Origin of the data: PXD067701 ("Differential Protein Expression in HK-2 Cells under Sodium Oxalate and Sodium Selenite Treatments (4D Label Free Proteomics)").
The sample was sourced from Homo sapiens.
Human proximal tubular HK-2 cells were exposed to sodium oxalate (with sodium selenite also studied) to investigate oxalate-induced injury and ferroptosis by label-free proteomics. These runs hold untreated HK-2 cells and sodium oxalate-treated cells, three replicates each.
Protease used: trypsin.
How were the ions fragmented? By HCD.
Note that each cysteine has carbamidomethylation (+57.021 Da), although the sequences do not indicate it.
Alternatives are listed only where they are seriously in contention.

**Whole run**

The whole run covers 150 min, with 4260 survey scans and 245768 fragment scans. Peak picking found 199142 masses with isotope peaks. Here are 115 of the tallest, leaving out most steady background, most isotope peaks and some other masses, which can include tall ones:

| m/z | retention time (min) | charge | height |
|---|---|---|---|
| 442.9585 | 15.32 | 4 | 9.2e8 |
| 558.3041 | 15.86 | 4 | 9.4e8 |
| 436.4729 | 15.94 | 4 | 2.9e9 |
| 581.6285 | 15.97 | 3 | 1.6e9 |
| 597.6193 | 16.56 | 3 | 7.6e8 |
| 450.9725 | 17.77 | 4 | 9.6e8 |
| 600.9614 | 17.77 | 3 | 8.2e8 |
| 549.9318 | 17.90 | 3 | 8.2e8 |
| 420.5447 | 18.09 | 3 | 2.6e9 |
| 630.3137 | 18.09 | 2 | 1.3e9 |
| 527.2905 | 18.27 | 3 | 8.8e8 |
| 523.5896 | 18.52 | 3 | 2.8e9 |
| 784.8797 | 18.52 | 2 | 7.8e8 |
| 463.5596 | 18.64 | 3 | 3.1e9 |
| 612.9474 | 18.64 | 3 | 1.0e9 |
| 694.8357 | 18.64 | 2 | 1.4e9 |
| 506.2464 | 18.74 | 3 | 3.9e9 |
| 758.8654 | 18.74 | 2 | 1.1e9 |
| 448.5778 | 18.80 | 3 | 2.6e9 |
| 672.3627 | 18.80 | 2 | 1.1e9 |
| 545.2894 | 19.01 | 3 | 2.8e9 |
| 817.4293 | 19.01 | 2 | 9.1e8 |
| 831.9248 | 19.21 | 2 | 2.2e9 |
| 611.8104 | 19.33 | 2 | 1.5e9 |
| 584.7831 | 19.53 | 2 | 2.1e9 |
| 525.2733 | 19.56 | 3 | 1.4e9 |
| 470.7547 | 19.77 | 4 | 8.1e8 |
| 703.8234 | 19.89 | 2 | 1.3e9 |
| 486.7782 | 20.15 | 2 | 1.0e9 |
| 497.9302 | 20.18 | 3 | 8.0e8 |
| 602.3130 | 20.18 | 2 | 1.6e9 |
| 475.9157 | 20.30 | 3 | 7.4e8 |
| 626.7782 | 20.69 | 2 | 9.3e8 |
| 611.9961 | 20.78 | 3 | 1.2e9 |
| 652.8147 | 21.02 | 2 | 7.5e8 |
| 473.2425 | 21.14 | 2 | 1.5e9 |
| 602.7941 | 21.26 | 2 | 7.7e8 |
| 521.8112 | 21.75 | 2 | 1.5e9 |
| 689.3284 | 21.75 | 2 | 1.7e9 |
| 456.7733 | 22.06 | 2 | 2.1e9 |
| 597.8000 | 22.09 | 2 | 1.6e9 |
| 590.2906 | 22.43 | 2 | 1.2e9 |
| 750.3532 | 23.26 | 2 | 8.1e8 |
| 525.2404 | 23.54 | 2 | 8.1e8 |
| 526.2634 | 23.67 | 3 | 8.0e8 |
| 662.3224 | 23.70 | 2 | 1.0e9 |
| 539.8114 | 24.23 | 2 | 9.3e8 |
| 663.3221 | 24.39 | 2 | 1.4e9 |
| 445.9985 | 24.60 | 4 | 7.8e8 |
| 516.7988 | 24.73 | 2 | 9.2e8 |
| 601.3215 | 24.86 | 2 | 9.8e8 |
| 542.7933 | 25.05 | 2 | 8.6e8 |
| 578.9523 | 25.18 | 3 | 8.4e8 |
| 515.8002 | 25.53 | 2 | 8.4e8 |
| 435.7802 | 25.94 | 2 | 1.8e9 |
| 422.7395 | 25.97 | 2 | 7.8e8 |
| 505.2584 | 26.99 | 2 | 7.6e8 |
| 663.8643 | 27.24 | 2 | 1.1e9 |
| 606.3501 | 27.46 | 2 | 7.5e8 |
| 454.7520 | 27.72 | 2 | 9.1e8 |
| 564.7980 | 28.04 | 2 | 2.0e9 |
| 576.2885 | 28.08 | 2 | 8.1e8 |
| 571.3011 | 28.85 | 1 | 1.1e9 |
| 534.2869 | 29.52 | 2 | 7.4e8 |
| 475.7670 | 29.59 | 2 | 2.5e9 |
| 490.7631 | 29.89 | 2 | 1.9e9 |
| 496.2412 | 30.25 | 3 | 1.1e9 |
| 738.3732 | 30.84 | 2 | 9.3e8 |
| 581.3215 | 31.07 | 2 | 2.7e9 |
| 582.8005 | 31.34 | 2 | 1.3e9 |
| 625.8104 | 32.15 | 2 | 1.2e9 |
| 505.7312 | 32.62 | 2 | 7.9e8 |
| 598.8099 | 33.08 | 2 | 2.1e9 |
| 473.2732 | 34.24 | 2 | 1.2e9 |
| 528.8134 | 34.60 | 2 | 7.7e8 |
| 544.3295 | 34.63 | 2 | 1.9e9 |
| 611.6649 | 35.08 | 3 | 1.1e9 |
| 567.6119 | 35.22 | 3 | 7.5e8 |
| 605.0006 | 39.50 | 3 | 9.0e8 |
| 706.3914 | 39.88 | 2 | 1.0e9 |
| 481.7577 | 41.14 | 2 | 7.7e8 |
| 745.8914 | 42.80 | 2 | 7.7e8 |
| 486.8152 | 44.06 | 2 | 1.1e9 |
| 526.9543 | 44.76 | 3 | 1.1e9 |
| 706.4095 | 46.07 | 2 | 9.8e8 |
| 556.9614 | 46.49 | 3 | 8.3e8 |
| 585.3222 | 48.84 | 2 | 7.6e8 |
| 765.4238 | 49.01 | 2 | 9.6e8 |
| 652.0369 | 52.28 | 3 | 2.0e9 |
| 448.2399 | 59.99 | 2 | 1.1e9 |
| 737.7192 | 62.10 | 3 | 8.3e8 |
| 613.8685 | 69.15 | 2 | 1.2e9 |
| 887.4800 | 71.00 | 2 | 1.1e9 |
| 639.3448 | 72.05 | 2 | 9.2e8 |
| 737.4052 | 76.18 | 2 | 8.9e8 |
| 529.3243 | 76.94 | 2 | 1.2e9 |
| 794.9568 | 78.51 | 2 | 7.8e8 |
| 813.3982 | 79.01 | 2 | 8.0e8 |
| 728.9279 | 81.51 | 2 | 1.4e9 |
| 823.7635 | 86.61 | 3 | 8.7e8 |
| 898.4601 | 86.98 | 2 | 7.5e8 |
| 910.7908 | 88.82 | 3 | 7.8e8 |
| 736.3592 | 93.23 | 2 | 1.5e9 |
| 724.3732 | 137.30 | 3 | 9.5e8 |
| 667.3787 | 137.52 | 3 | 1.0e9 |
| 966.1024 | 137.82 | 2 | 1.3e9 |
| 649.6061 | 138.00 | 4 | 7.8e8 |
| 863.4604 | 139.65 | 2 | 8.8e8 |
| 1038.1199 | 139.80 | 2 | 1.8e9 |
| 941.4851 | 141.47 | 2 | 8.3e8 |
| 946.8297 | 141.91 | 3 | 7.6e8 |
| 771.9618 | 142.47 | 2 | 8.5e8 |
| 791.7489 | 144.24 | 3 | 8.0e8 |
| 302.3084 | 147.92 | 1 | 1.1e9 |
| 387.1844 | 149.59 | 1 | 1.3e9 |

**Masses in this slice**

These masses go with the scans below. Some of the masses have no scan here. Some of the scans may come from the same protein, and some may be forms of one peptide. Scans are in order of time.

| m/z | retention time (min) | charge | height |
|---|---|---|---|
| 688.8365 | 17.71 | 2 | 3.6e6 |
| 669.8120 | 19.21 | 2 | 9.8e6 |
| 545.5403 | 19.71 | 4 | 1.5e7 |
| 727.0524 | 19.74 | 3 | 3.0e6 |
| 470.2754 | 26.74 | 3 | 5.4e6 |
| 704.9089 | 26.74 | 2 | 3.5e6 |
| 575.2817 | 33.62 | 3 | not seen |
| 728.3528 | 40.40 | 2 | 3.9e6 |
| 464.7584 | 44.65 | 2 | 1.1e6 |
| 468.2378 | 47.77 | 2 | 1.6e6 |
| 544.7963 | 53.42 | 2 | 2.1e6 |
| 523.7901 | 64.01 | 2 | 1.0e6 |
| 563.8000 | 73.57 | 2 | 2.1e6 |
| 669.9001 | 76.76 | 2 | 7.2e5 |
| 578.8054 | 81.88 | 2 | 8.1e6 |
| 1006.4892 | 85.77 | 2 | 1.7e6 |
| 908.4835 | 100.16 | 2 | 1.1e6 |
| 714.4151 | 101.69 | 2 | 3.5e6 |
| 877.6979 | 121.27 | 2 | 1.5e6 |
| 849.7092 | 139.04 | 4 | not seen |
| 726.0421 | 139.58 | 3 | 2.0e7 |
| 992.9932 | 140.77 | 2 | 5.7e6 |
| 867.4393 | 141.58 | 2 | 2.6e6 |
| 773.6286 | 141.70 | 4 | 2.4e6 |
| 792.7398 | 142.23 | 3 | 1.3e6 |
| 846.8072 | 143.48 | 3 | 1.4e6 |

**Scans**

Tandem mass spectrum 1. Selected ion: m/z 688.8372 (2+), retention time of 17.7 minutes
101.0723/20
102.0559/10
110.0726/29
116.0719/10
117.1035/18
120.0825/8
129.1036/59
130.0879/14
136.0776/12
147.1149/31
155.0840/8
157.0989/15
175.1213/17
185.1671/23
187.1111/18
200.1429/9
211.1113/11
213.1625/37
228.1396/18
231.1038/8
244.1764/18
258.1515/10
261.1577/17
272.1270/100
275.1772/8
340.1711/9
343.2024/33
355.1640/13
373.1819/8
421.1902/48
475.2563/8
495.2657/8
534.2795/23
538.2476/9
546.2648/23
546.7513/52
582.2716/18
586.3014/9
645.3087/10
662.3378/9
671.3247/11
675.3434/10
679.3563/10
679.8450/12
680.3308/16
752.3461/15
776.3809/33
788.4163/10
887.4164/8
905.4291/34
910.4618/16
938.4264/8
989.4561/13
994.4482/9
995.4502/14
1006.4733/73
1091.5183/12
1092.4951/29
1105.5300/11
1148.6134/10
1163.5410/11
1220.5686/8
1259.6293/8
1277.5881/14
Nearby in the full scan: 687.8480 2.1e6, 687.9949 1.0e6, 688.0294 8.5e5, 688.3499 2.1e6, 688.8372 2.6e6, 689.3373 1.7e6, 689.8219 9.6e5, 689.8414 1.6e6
Best match: VGDVTENQICNK [firm]
Annotation: 101.0723 (imm Q), 102.0559 (imm E), 129.1036 (a2), 130.0879 (y1-NH3), 147.1149 (y1), 157.0989 (b2), 261.1577 (y2), 272.1270 (b3), 421.1902 (y3), 534.2795 (y4), 645.3087 (y5-NH3), 662.3378 (y5), 680.3308 (p-NH3++), 776.3809 (y6), 887.4164 (y7-H2O), 905.4291 (y7), 989.4561 (y8-NH3), 1006.4733 (y8), 1105.5300 (y9), 1220.5686 (y10), 1277.5881 (y11)

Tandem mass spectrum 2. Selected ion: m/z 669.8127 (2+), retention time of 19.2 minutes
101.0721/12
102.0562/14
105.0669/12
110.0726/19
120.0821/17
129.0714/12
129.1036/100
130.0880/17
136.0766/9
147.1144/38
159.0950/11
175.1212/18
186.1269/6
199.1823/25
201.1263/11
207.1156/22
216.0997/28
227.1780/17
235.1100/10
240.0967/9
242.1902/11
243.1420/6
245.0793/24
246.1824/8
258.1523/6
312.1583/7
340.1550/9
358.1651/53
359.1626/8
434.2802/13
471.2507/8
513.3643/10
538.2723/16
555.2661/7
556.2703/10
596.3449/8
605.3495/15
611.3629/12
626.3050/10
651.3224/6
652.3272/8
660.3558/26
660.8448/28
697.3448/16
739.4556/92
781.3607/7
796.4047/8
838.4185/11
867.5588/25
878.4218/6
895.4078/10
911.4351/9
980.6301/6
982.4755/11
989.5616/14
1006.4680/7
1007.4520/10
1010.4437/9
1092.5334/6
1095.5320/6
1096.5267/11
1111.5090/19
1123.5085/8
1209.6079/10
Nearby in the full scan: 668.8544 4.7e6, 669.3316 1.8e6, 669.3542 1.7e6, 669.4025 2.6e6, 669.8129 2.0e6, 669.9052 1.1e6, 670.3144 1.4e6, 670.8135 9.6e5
Best match: SQIDNNEPYMK [good]
Annotation: 101.0721 (imm Q), 102.0562 (imm E), 129.1036 (y1-H2O), 130.0880 (y1-NH3), 136.0766 (imm Y), 147.1144 (y1), 216.0997 (b2), 312.1583 (b3-NH3), 538.2723 (y4), 781.3607 (y6), 895.4078 (y7), 1010.4437 (y8), 1123.5085 (y9)

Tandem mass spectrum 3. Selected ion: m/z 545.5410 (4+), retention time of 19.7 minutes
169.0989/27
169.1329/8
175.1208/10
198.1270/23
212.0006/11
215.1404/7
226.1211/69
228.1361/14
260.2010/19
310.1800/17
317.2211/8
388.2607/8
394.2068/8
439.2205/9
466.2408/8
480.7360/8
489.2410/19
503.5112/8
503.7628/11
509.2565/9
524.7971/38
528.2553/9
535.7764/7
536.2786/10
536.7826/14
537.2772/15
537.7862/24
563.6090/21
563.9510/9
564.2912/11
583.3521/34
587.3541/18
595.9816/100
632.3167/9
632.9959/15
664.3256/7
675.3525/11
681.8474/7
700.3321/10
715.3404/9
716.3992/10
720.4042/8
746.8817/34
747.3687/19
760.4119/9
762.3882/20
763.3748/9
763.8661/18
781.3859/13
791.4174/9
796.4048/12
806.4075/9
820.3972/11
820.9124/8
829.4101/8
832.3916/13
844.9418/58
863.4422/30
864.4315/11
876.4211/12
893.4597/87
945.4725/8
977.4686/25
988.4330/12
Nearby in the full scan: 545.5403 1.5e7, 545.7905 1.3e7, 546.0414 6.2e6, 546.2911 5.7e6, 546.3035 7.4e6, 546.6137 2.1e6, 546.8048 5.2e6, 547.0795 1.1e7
Best match: PAPQPPVPRPEHCEGAAAGLK [firm]
Annotation: 169.0989 (b2), 260.2010 (y2), 317.2211 (y3), 388.2607 (y4), 394.2068 (b4), 503.5112 (y19++++), 503.7628 (y19++++ iso1), 587.3541 (y7), 595.9816 (y17+++), 716.3992 (y8), 746.8817 (y14++), 796.4048 (y15++), 844.9418 (y16++), 876.4211 (y9), 893.4597 (y17++)

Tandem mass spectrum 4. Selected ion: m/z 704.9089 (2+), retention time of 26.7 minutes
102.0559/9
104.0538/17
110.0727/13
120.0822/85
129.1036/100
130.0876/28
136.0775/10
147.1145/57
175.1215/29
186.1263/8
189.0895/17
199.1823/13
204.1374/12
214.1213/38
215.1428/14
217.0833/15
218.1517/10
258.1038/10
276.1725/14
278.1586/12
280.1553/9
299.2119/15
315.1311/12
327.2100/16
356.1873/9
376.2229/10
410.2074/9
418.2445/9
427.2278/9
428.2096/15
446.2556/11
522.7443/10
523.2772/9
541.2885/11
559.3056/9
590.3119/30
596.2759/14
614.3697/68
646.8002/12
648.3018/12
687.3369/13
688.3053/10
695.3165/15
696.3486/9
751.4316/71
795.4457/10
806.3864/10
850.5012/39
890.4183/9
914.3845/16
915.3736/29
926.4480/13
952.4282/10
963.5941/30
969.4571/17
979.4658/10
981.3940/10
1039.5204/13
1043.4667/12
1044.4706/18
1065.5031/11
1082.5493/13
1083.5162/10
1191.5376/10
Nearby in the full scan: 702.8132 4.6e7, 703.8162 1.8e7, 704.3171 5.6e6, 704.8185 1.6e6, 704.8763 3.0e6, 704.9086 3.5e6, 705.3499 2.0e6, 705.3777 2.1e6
Best match: GSTSLLVHPVSGVR [good]
Annotation: 110.0727 (imm H), 175.1215 (y1), 315.1311 (b4-H2O), 376.2229 (y7++), 418.2445 (y4), 614.3697 (y6), 751.4316 (y7), 795.4457 (b8), 850.5012 (y8), 963.5941 (y9)

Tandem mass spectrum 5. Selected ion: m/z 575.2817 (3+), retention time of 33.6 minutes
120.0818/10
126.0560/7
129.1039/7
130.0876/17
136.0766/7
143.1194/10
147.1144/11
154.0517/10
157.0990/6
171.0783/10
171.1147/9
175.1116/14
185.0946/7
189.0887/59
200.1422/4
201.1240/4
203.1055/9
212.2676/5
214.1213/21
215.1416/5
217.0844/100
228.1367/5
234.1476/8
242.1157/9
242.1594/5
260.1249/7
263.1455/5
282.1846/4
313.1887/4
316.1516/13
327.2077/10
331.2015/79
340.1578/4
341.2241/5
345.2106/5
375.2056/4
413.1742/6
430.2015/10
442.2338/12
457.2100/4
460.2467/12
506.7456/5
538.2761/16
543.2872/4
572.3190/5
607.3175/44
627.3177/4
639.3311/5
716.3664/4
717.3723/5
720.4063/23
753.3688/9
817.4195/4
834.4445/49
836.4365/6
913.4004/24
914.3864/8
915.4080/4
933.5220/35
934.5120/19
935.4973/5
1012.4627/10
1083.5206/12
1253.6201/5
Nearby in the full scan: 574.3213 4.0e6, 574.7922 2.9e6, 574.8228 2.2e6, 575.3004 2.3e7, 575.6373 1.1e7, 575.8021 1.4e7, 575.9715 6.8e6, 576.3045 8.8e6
Best match: none found

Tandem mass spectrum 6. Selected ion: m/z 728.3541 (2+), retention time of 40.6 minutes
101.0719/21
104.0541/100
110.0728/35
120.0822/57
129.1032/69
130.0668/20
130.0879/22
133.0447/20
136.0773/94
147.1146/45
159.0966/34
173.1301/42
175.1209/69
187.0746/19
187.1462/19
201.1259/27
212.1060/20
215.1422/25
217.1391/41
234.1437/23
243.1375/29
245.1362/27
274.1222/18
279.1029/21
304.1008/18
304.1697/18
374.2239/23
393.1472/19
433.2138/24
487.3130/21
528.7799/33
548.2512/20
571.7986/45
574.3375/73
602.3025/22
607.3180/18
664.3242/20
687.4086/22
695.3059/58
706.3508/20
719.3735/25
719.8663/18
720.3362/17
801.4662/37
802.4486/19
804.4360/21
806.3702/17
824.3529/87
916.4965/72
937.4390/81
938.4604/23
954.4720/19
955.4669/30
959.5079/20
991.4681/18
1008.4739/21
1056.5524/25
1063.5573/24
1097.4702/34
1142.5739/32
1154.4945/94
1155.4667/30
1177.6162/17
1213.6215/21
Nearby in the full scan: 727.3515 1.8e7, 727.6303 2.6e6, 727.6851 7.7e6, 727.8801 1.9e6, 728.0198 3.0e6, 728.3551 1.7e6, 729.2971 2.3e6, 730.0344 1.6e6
Best match: YDNFDNISLAQR [firm]
Annotation: 101.0719 (imm Q), 120.0822 (imm F), 136.0773 (imm Y), 175.1209 (y1), 279.1029 (b2), 374.2239 (y3), 393.1472 (b3), 487.3130 (y4), 574.3375 (y5), 687.4086 (y6), 801.4662 (y7), 916.4965 (y8), 1063.5573 (y9), 1177.6162 (y10)

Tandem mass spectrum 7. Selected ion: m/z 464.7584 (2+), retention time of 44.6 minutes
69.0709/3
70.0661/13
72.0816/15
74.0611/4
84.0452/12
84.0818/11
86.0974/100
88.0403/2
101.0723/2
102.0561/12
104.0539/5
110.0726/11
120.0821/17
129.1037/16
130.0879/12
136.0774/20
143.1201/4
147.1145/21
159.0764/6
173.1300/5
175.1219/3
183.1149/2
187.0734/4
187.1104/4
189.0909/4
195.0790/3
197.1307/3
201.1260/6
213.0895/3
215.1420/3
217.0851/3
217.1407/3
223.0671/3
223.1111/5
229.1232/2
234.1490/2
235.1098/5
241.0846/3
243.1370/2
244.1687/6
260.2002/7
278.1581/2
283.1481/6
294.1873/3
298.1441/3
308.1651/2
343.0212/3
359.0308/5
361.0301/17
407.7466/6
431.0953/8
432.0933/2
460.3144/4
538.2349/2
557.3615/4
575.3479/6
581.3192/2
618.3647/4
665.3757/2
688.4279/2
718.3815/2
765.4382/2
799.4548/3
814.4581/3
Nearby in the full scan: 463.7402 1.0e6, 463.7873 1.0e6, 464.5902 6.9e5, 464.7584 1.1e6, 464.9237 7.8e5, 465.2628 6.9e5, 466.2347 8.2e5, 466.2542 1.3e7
Best match: YFIQVMK [tentative]
Annotation: 72.0816 (imm V), 84.0452 (imm Q-NH3), 84.0818 (imm K-NH3), 86.0974 (imm L/I), 101.0723 (imm Q), 104.0539 (imm M), 120.0821 (imm F), 129.1037 (y1-H2O), 130.0879 (y1-NH3), 136.0774 (imm Y), 147.1145 (y1), 278.1581 (y2), 283.1481 (a2), 618.3647 (y5), 765.4382 (y6)

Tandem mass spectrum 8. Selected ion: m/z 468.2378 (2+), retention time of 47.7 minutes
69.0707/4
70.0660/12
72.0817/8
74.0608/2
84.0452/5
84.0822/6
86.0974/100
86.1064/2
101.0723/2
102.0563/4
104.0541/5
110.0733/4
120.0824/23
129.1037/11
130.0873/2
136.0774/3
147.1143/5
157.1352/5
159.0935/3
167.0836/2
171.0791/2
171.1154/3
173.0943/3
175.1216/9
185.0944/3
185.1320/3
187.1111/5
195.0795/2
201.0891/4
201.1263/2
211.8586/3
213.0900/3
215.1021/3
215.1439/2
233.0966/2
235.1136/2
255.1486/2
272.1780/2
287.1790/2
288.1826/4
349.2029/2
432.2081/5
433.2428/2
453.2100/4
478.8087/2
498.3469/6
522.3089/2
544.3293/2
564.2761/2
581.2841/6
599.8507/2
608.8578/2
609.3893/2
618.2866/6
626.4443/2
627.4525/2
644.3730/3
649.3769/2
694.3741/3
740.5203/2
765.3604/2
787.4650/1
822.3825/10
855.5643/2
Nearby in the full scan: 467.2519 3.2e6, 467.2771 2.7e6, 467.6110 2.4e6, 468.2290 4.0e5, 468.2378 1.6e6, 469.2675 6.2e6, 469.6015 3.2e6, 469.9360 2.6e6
Best match: IGFWCPR [fair]
Annotation: 70.0660 (imm P), 86.0974 (imm L/I), 120.0824 (imm F), 159.0935 (imm W), 171.1154 (b2), 175.1216 (y1), 255.1486 (y2-NH3), 272.1780 (y2), 432.2081 (y3), 618.2866 (y4), 765.3604 (y5), 822.3825 (y6)

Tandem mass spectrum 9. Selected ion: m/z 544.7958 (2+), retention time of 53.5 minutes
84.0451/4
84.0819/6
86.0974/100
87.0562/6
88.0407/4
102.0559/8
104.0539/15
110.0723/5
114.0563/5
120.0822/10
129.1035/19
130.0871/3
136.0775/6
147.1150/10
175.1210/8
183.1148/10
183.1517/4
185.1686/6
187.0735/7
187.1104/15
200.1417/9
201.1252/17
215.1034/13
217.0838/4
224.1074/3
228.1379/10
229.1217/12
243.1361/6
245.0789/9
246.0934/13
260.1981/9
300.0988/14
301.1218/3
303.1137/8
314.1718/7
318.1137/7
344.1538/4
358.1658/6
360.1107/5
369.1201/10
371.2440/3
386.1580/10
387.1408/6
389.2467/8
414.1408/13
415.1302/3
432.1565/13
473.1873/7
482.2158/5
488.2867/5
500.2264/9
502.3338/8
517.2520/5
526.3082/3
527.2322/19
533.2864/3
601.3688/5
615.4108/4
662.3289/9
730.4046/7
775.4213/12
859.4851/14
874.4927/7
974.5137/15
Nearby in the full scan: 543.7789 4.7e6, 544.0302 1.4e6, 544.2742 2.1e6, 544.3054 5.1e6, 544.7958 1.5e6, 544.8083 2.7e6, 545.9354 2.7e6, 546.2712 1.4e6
Best match: DVVLETAWR [fair]
Annotation: 84.0451 (imm E-H2O), 86.0974 (imm L/I), 88.0407 (a1), 102.0559 (imm E), 175.1210 (y1), 187.1104 (a2), 215.1034 (b2), 314.1718 (b3), 533.2864 (y4), 662.3289 (y5), 775.4213 (y6), 874.4927 (y7)

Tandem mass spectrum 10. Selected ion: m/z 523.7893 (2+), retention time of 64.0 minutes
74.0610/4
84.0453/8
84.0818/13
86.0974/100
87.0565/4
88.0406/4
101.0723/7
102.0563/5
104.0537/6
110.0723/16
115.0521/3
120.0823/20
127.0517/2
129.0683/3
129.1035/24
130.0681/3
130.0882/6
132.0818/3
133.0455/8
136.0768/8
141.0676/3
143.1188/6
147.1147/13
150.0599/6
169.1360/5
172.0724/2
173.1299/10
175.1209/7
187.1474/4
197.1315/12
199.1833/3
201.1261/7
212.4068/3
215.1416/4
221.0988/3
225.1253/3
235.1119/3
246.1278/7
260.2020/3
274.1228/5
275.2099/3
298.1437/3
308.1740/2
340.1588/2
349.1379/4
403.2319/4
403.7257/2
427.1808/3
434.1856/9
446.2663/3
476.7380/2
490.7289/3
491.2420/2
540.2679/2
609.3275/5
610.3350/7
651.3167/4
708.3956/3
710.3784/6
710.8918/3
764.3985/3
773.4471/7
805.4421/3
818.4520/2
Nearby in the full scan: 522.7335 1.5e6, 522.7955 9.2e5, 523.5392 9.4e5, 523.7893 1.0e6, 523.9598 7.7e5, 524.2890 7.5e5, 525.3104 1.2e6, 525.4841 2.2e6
Best match: no reliable match

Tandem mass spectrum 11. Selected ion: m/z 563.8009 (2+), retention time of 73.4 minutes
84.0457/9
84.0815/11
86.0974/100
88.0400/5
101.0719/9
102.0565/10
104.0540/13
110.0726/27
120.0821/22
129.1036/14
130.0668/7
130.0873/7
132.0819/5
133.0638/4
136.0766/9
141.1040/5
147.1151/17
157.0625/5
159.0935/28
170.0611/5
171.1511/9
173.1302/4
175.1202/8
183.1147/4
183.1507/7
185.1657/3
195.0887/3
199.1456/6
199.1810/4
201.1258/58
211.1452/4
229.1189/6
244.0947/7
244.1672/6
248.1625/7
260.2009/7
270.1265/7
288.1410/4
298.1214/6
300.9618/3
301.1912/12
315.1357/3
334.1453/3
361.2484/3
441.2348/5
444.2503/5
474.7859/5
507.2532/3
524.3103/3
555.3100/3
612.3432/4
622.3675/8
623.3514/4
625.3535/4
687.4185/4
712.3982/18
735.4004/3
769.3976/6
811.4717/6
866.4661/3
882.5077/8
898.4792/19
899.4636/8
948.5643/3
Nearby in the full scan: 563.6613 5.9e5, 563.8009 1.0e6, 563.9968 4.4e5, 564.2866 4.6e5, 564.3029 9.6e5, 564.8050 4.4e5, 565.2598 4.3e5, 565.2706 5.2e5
Best match: DIWSTYLTK [firm]
Annotation: 84.0815 (imm K-NH3), 86.0974 (imm L/I), 88.0400 (a1), 129.1036 (y1-H2O), 130.0873 (y1-NH3), 136.0766 (imm Y), 147.1151 (y1), 159.0935 (imm W), 201.1258 (a2), 229.1189 (b2), 248.1625 (y2), 361.2484 (y3), 441.2348 (y7-NH3++), 524.3103 (y4), 625.3535 (y5), 712.3982 (y6), 898.4792 (y7)

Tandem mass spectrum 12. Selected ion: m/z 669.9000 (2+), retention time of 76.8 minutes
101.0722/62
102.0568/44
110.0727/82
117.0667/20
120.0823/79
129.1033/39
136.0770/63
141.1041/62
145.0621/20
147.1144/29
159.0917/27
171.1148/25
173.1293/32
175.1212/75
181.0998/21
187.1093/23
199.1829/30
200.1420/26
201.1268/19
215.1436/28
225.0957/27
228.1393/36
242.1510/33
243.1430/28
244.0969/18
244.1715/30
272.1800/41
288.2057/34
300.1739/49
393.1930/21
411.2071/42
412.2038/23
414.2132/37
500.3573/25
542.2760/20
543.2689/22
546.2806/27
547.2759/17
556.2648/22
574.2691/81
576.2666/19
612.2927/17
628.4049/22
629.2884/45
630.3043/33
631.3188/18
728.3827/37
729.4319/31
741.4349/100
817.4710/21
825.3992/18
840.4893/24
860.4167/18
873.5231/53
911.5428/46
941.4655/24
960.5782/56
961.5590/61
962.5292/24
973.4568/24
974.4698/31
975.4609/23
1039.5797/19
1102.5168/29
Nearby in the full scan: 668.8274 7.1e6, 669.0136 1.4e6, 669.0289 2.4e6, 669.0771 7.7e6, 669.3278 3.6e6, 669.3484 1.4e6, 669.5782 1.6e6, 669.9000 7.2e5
Best match: SVLQAVPLNELR [good]
Annotation: 101.0722 (imm Q), 102.0568 (imm E), 175.1212 (y1), 187.1093 (b2), 288.2057 (y2), 741.4349 (y6), 840.4893 (y7), 911.5428 (y8), 1039.5797 (y9)

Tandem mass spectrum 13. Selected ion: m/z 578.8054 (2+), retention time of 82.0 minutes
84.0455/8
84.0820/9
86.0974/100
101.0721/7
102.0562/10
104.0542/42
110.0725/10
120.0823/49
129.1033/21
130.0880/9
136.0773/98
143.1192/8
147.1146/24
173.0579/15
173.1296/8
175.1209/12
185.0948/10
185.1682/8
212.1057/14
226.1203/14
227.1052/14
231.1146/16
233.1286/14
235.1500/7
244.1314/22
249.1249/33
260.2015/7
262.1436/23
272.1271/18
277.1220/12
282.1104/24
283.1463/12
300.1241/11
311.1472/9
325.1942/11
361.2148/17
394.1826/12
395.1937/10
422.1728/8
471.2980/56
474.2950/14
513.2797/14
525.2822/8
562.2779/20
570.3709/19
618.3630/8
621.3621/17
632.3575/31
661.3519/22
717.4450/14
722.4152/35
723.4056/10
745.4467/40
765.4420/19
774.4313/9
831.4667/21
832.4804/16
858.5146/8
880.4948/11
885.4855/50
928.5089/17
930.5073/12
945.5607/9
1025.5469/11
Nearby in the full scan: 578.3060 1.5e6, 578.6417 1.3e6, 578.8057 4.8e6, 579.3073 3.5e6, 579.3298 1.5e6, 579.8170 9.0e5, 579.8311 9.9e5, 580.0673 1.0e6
Best match: MPYFIQVMK [fair]
Annotation: 84.0455 (imm Q-NH3), 84.0820 (imm K-NH3), 86.0974 (imm L/I), 101.0721 (imm Q), 104.0542 (imm M), 120.0823 (imm F), 129.1033 (y1-H2O), 130.0880 (y1-NH3), 136.0773 (imm Y), 147.1146 (y1), 513.2797 (y8++), 618.3630 (y5), 765.4420 (y6), 928.5089 (y7), 1025.5469 (y8)

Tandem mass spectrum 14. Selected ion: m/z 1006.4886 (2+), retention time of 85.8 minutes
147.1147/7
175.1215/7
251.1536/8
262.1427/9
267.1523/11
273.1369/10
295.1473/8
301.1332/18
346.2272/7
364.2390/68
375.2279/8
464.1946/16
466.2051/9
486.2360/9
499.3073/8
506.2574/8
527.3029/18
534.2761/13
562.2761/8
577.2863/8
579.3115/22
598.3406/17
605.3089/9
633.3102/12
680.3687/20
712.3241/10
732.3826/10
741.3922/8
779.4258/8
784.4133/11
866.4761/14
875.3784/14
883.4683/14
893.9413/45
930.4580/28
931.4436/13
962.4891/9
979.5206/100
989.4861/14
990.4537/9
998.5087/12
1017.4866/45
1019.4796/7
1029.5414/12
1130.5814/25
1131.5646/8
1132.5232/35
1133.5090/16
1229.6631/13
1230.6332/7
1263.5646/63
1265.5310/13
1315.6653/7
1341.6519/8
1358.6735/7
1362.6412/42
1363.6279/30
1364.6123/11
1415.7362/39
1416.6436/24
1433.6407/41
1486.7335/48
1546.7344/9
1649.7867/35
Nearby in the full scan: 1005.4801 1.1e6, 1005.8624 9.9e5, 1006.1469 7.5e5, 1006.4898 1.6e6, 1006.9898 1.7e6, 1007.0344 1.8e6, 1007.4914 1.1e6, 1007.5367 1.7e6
Best match: FFGNLAVMDSPQQICER [firm]
Annotation: 175.1215 (y1), 267.1523 (a2), 295.1473 (b2), 464.1946 (y3), 466.2051 (b4), 562.2761 (b5-NH3), 577.2863 (y4), 633.3102 (b6-NH3), 732.3826 (b7-NH3), 930.4580 (y7), 1017.4866 (y8), 1132.5232 (y9), 1263.5646 (y10), 1362.6412 (y11), 1416.6436 (y12-NH3), 1433.6407 (y12), 1546.7344 (y13)
Probable co-eluting peptide: LLHYAGEVTYSVTGFLDK [z=2] - 147.1147 (y1), 262.1427 (y2), 364.2390 (b3), 375.2279 (y3), 527.3029 (b4), 598.3406 (b5), 680.3687 (y6), 784.4133 (b7), 866.4761 (y8), 1029.5414 (y9), 1130.5814 (y10), 1229.6631 (y11)

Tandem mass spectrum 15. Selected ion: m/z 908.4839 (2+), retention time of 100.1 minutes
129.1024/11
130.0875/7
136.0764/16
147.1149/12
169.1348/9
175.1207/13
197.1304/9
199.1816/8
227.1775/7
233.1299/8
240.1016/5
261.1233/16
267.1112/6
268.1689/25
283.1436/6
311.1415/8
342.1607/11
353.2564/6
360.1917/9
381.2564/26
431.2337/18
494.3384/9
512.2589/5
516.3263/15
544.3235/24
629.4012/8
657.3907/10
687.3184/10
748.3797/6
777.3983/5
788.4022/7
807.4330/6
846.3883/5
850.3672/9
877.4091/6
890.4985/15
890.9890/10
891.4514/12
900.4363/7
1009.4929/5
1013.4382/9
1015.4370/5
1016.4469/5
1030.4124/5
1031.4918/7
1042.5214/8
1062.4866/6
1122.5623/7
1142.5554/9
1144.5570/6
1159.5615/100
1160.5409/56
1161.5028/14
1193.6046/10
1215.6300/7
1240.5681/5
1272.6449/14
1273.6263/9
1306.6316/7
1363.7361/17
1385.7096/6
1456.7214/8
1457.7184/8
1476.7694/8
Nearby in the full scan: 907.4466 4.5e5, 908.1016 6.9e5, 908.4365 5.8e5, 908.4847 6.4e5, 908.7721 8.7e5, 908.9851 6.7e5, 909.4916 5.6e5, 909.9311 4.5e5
Best match: YPVALIPGQFQEYYK [firm]
Annotation: 129.1024 (y1-H2O), 130.0875 (y1-NH3), 136.0764 (imm Y), 147.1149 (y1), 233.1299 (a2), 261.1233 (b2), 360.1917 (b3), 431.2337 (b4), 544.3235 (b5), 629.4012 (a6), 657.3907 (b6), 877.4091 (y6), 1062.4866 (y8), 1159.5615 (y9), 1272.6449 (y10), 1385.7096 (y11), 1456.7214 (y12), 1457.7184 (y12 iso1)

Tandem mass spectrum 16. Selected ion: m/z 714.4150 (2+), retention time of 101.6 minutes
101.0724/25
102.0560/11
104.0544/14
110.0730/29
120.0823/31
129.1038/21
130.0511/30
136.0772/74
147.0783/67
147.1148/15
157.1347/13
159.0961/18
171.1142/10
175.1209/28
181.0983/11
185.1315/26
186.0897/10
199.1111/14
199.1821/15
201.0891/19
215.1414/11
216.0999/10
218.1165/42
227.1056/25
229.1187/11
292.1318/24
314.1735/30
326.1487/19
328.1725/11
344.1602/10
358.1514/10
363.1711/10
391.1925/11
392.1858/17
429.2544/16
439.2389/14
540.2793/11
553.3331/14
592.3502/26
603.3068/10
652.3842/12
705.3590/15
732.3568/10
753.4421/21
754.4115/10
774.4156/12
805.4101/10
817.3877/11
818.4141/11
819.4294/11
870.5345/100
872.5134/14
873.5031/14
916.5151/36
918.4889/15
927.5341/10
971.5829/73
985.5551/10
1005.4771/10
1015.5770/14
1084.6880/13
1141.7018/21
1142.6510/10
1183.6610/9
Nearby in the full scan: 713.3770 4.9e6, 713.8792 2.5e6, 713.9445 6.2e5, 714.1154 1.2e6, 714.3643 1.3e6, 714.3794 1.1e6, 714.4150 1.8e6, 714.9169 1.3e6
Best match: AGGTGITPMLQLIR [good]
Annotation: 101.0724 (a2), 104.0544 (imm M), 175.1209 (y1), 186.0897 (b3), 216.0999 (int(GGT)), 326.1487 (b5-H2O), 344.1602 (b5), 439.2389 (b6-H2O), 540.2793 (b7-H2O), 870.5345 (y7), 971.5829 (y8)

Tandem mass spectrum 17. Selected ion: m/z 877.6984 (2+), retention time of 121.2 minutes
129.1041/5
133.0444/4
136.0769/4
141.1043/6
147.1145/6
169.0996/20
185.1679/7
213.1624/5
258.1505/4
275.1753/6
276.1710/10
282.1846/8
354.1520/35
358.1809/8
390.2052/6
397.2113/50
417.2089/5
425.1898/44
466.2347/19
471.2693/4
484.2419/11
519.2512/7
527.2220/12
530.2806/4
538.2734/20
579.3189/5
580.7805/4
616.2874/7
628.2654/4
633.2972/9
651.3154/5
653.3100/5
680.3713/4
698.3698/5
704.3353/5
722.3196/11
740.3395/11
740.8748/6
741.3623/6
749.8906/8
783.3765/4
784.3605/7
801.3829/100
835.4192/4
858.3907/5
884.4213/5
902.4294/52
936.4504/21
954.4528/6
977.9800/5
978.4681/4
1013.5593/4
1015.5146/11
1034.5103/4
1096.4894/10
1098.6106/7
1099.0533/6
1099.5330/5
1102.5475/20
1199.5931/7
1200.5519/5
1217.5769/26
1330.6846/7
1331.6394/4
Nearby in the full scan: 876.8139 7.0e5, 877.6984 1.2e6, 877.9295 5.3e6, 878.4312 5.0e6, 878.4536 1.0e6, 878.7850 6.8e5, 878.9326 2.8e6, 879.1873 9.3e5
Best match: not identified

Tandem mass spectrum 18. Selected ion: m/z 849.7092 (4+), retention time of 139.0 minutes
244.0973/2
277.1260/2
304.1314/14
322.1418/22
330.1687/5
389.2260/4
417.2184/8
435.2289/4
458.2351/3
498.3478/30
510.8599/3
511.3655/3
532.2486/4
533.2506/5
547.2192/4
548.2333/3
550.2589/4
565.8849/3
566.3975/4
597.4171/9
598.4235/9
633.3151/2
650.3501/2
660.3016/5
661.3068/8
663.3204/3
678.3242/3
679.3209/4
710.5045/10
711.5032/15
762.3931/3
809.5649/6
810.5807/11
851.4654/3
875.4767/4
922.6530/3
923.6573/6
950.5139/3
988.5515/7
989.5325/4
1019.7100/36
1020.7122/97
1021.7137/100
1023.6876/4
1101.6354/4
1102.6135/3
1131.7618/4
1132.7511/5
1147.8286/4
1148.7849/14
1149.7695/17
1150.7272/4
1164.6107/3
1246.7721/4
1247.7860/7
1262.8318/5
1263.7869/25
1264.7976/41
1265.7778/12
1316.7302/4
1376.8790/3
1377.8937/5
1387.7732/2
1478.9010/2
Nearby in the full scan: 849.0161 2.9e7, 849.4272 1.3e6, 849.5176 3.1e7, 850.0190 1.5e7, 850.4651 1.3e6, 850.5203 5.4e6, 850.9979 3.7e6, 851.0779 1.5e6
Best match: AEAVCAALLASHPTAEVTIVQVDVSNLQSVFR [tentative]
Annotation: 950.5139 (y8), 1164.6107 (y10)

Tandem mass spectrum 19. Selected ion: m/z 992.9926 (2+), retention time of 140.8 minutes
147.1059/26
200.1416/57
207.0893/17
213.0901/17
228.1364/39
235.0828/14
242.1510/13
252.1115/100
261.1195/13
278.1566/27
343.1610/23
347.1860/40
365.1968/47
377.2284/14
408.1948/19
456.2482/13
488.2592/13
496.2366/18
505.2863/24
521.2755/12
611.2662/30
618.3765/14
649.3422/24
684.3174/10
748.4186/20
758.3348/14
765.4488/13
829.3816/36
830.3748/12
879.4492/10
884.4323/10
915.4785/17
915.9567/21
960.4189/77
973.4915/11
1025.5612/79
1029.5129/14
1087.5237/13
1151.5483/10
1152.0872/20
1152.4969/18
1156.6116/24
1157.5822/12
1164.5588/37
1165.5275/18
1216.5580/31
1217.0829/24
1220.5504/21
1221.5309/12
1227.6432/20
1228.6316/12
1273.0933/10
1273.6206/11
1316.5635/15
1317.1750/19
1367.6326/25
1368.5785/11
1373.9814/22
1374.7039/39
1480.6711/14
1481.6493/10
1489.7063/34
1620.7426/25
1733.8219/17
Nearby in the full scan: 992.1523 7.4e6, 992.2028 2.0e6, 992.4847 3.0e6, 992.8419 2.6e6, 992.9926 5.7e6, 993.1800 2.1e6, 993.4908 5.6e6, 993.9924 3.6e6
Best match: HNIMDFAMPYFIQVMK [firm]
Annotation: 200.1416 (int(NI-CO)), 228.1364 (int(NI)), 235.0828 (b2-NH3), 242.1510 (int(IQ)), 252.1115 (b2), 278.1566 (y2), 347.1860 (b3-H2O), 365.1968 (b3), 377.2284 (y3), 408.1948 (int(PYF)), 488.2592 (y4-NH3), 496.2366 (b4), 505.2863 (y4), 611.2662 (b5), 618.3765 (y5), 649.3422 (int(PYFIQ)), 684.3174 (b11++), 748.4186 (y6-NH3), 758.3348 (b6), 765.4488 (y6), 829.3816 (b7), 915.9567 (y15-NH3++), 960.4189 (b8), 1025.5612 (y8), 1156.6116 (y9), 1220.5504 (b10), 1227.6432 (y10), 1374.7039 (y11), 1480.6711 (b12), 1489.7063 (y12), 1620.7426 (y13)

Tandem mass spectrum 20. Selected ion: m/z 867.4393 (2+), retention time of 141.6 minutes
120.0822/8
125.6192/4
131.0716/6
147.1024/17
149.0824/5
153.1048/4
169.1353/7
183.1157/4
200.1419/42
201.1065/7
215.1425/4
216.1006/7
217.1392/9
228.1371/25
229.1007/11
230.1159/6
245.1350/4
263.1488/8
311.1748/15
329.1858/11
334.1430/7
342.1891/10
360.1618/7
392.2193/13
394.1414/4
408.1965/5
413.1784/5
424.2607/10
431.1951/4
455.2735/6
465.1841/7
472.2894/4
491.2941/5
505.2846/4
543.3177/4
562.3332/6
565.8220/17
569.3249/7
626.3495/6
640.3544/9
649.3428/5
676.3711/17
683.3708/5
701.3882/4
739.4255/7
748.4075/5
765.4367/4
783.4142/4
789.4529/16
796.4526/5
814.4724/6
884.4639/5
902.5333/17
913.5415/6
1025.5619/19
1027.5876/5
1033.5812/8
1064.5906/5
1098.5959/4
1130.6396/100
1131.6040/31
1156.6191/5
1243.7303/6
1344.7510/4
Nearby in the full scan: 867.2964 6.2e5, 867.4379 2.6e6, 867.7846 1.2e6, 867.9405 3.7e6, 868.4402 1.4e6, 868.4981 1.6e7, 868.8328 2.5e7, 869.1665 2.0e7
Best match: IMDFAMPYFIQVMK [tentative]
Annotation: 120.0822 (imm F), 217.1392 (a2), 245.1350 (b2), 360.1618 (b3), 505.2846 (y4), 748.4075 (y6-NH3), 765.4367 (y6), 1025.5619 (y8), 1156.6191 (y9)

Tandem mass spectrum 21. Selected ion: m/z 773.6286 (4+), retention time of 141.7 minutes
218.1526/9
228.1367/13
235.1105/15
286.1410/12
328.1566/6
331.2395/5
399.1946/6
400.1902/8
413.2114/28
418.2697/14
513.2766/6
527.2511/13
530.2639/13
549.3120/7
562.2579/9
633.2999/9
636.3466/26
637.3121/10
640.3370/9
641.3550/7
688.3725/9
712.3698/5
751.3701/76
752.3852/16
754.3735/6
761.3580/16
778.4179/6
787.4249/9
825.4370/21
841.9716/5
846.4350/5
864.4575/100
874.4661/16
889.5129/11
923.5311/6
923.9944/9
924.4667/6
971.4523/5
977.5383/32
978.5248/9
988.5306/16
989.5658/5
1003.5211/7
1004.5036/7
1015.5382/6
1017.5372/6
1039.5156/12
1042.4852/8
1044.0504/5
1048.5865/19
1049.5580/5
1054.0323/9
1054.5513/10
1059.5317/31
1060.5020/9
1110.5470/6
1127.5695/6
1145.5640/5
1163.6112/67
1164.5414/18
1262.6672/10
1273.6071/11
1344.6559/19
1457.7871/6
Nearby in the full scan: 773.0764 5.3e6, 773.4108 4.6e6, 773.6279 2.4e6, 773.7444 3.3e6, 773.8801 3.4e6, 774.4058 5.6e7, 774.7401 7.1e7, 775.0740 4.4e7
Best match: ECFGACLFTCYDLLRPDVVLETAWR [tentative]
Annotation: 841.9716 (y14++), 874.4661 (y7), 1003.5211 (y16++), 1054.0323 (y17++), 1127.5695 (y18++)

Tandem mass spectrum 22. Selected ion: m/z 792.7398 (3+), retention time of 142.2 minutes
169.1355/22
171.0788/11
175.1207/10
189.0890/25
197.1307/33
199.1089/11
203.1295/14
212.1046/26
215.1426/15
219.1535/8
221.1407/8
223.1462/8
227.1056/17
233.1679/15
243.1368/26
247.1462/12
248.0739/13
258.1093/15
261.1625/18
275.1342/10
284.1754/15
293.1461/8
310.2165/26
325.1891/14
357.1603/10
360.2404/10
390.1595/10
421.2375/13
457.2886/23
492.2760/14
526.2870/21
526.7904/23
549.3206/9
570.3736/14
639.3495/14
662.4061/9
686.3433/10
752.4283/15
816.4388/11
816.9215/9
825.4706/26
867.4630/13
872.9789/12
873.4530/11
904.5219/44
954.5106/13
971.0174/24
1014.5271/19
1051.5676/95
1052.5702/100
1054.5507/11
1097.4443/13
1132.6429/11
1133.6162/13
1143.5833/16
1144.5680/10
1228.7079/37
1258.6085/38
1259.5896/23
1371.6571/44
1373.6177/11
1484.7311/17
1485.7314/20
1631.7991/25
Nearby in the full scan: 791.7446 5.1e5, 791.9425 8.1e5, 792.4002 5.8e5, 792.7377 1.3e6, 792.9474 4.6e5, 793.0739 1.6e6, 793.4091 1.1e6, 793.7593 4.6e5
Best match: TSSCPVIFILDEFDLFAHHK [firm]
Annotation: 171.0788 (b2-H2O), 189.0890 (b2), 258.1093 (b3-H2O), 284.1754 (y2), 310.2165 (int(PVI)), 357.1603 (int(CPV)), 421.2375 (y3), 457.2886 (int(PVIF)), 492.2760 (y4), 570.3736 (int(PVIFI)), 639.3495 (y5), 686.3433 (y11++), 752.4283 (y6), 816.4388 (y13++), 867.4630 (y7), 872.9789 (y14++), 971.0174 (y16++), 1014.5271 (y8), 1143.5833 (y9), 1258.6085 (y10), 1371.6571 (y11), 1484.7311 (y12), 1485.7314 (y12 iso1), 1631.7991 (y13)

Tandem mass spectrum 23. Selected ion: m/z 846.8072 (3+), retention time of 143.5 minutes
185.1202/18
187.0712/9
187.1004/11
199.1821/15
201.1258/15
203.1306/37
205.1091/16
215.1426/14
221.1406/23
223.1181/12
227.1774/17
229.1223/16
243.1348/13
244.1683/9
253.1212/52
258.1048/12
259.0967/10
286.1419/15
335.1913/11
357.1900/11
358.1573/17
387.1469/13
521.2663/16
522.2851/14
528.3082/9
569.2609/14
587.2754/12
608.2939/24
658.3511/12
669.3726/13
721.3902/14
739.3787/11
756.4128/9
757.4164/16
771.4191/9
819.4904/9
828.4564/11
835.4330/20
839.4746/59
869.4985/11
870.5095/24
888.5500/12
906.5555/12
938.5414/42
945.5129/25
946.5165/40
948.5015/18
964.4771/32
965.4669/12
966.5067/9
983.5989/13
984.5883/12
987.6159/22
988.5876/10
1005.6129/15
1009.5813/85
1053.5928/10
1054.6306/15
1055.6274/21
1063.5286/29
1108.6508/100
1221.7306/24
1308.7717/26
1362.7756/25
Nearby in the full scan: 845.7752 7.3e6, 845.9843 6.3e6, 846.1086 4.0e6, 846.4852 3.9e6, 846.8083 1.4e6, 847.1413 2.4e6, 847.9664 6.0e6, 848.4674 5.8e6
Best match: LIIHQTLSVLEDIVENISGESTK [good]
Annotation: 199.1821 (a2), 227.1774 (b2), 335.1913 (y3), 521.2663 (y5), 608.2939 (y6), 721.3902 (y7), 835.4330 (y8), 888.5500 (b8-H2O), 906.5555 (b8), 964.4771 (y9), 987.6159 (b9-H2O), 988.5876 (b9-NH3), 1005.6129 (b9), 1009.5813 (b18++), 1063.5286 (y10), 1362.7756 (b12)

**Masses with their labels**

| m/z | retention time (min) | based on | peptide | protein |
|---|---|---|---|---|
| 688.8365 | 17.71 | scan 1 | VGDVTENQICNK | THBS1 |
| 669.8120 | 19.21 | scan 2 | SQIDNNEPYMK | EIF3I |
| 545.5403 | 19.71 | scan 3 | PAPQPPVPRPEHCEGAAAGLK | ZNRD2 |
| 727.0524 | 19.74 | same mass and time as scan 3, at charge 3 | PAPQPPVPRPEHCEGAAAGLK | ZNRD2 |
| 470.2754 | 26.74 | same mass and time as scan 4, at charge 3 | GSTSLLVHPVSGVR | FZD6 |
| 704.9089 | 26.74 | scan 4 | GSTSLLVHPVSGVR | FZD6 |
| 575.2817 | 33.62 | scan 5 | unknown | - |
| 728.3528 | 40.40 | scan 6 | YDNFDNISLAQR | CLTC |
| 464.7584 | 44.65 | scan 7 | YFIQVMK (only a guess) | CLTC, if the peptide is right |
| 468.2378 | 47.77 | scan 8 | IGFWCPR (uncertain) | FZD6, if the peptide is right |
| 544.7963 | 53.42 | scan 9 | DVVLETAWR (uncertain) | CLTC, if the peptide is right |
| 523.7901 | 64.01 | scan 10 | unknown | - |
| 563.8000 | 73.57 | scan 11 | DIWSTYLTK | XAB2 |
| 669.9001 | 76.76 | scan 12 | SVLQAVPLNELR | PSMD5 |
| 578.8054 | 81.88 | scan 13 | MPYFIQVMK (uncertain) | CLTC, if the peptide is right |
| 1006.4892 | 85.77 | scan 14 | FFGNLAVMDSPQQICER | PSMD5 |
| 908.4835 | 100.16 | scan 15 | YPVALIPGQFQEYYK | PHF10 |
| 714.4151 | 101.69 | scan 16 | AGGTGITPMLQLIR | CYB5R1 (or a close relative) |
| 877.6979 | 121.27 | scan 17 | unknown | - |
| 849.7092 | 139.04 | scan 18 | AEAVCAALLASHPTAEVTIVQVDVSNLQSVFR (only a guess) | HSD17B7, if the peptide is right |
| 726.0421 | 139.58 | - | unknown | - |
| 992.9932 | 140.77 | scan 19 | HNIMDFAMPYFIQVMK | CLTC |
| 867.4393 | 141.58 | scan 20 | IMDFAMPYFIQVMK (only a guess) | CLTC, if the peptide is right |
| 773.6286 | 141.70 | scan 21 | ECFGACLFTCYDLLRPDVVLETAWR (uncertain) | CLTC, if the peptide is right |
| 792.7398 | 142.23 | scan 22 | TSSCPVIFILDEFDLFAHHK | ORC4 |
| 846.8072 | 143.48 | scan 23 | LIIHQTLSVLEDIVENISGESTK | XPO6 |

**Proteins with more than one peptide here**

- Scans 6 and 19: 2 peptides of Clathrin heavy chain 1 (CLTC, Q00610). These scans cover residues 1487-1498 and 1589-1604 of its 1675 residues. Scans 7, 9, 13, 20 and 21 may belong here too.
- Scans 12 and 14: 2 peptides of 26S proteasome non-ATPase regulatory subunit 5 (PSMD5, Q16401). These scans cover residues 27-38 and 276-292 of its 504 residues.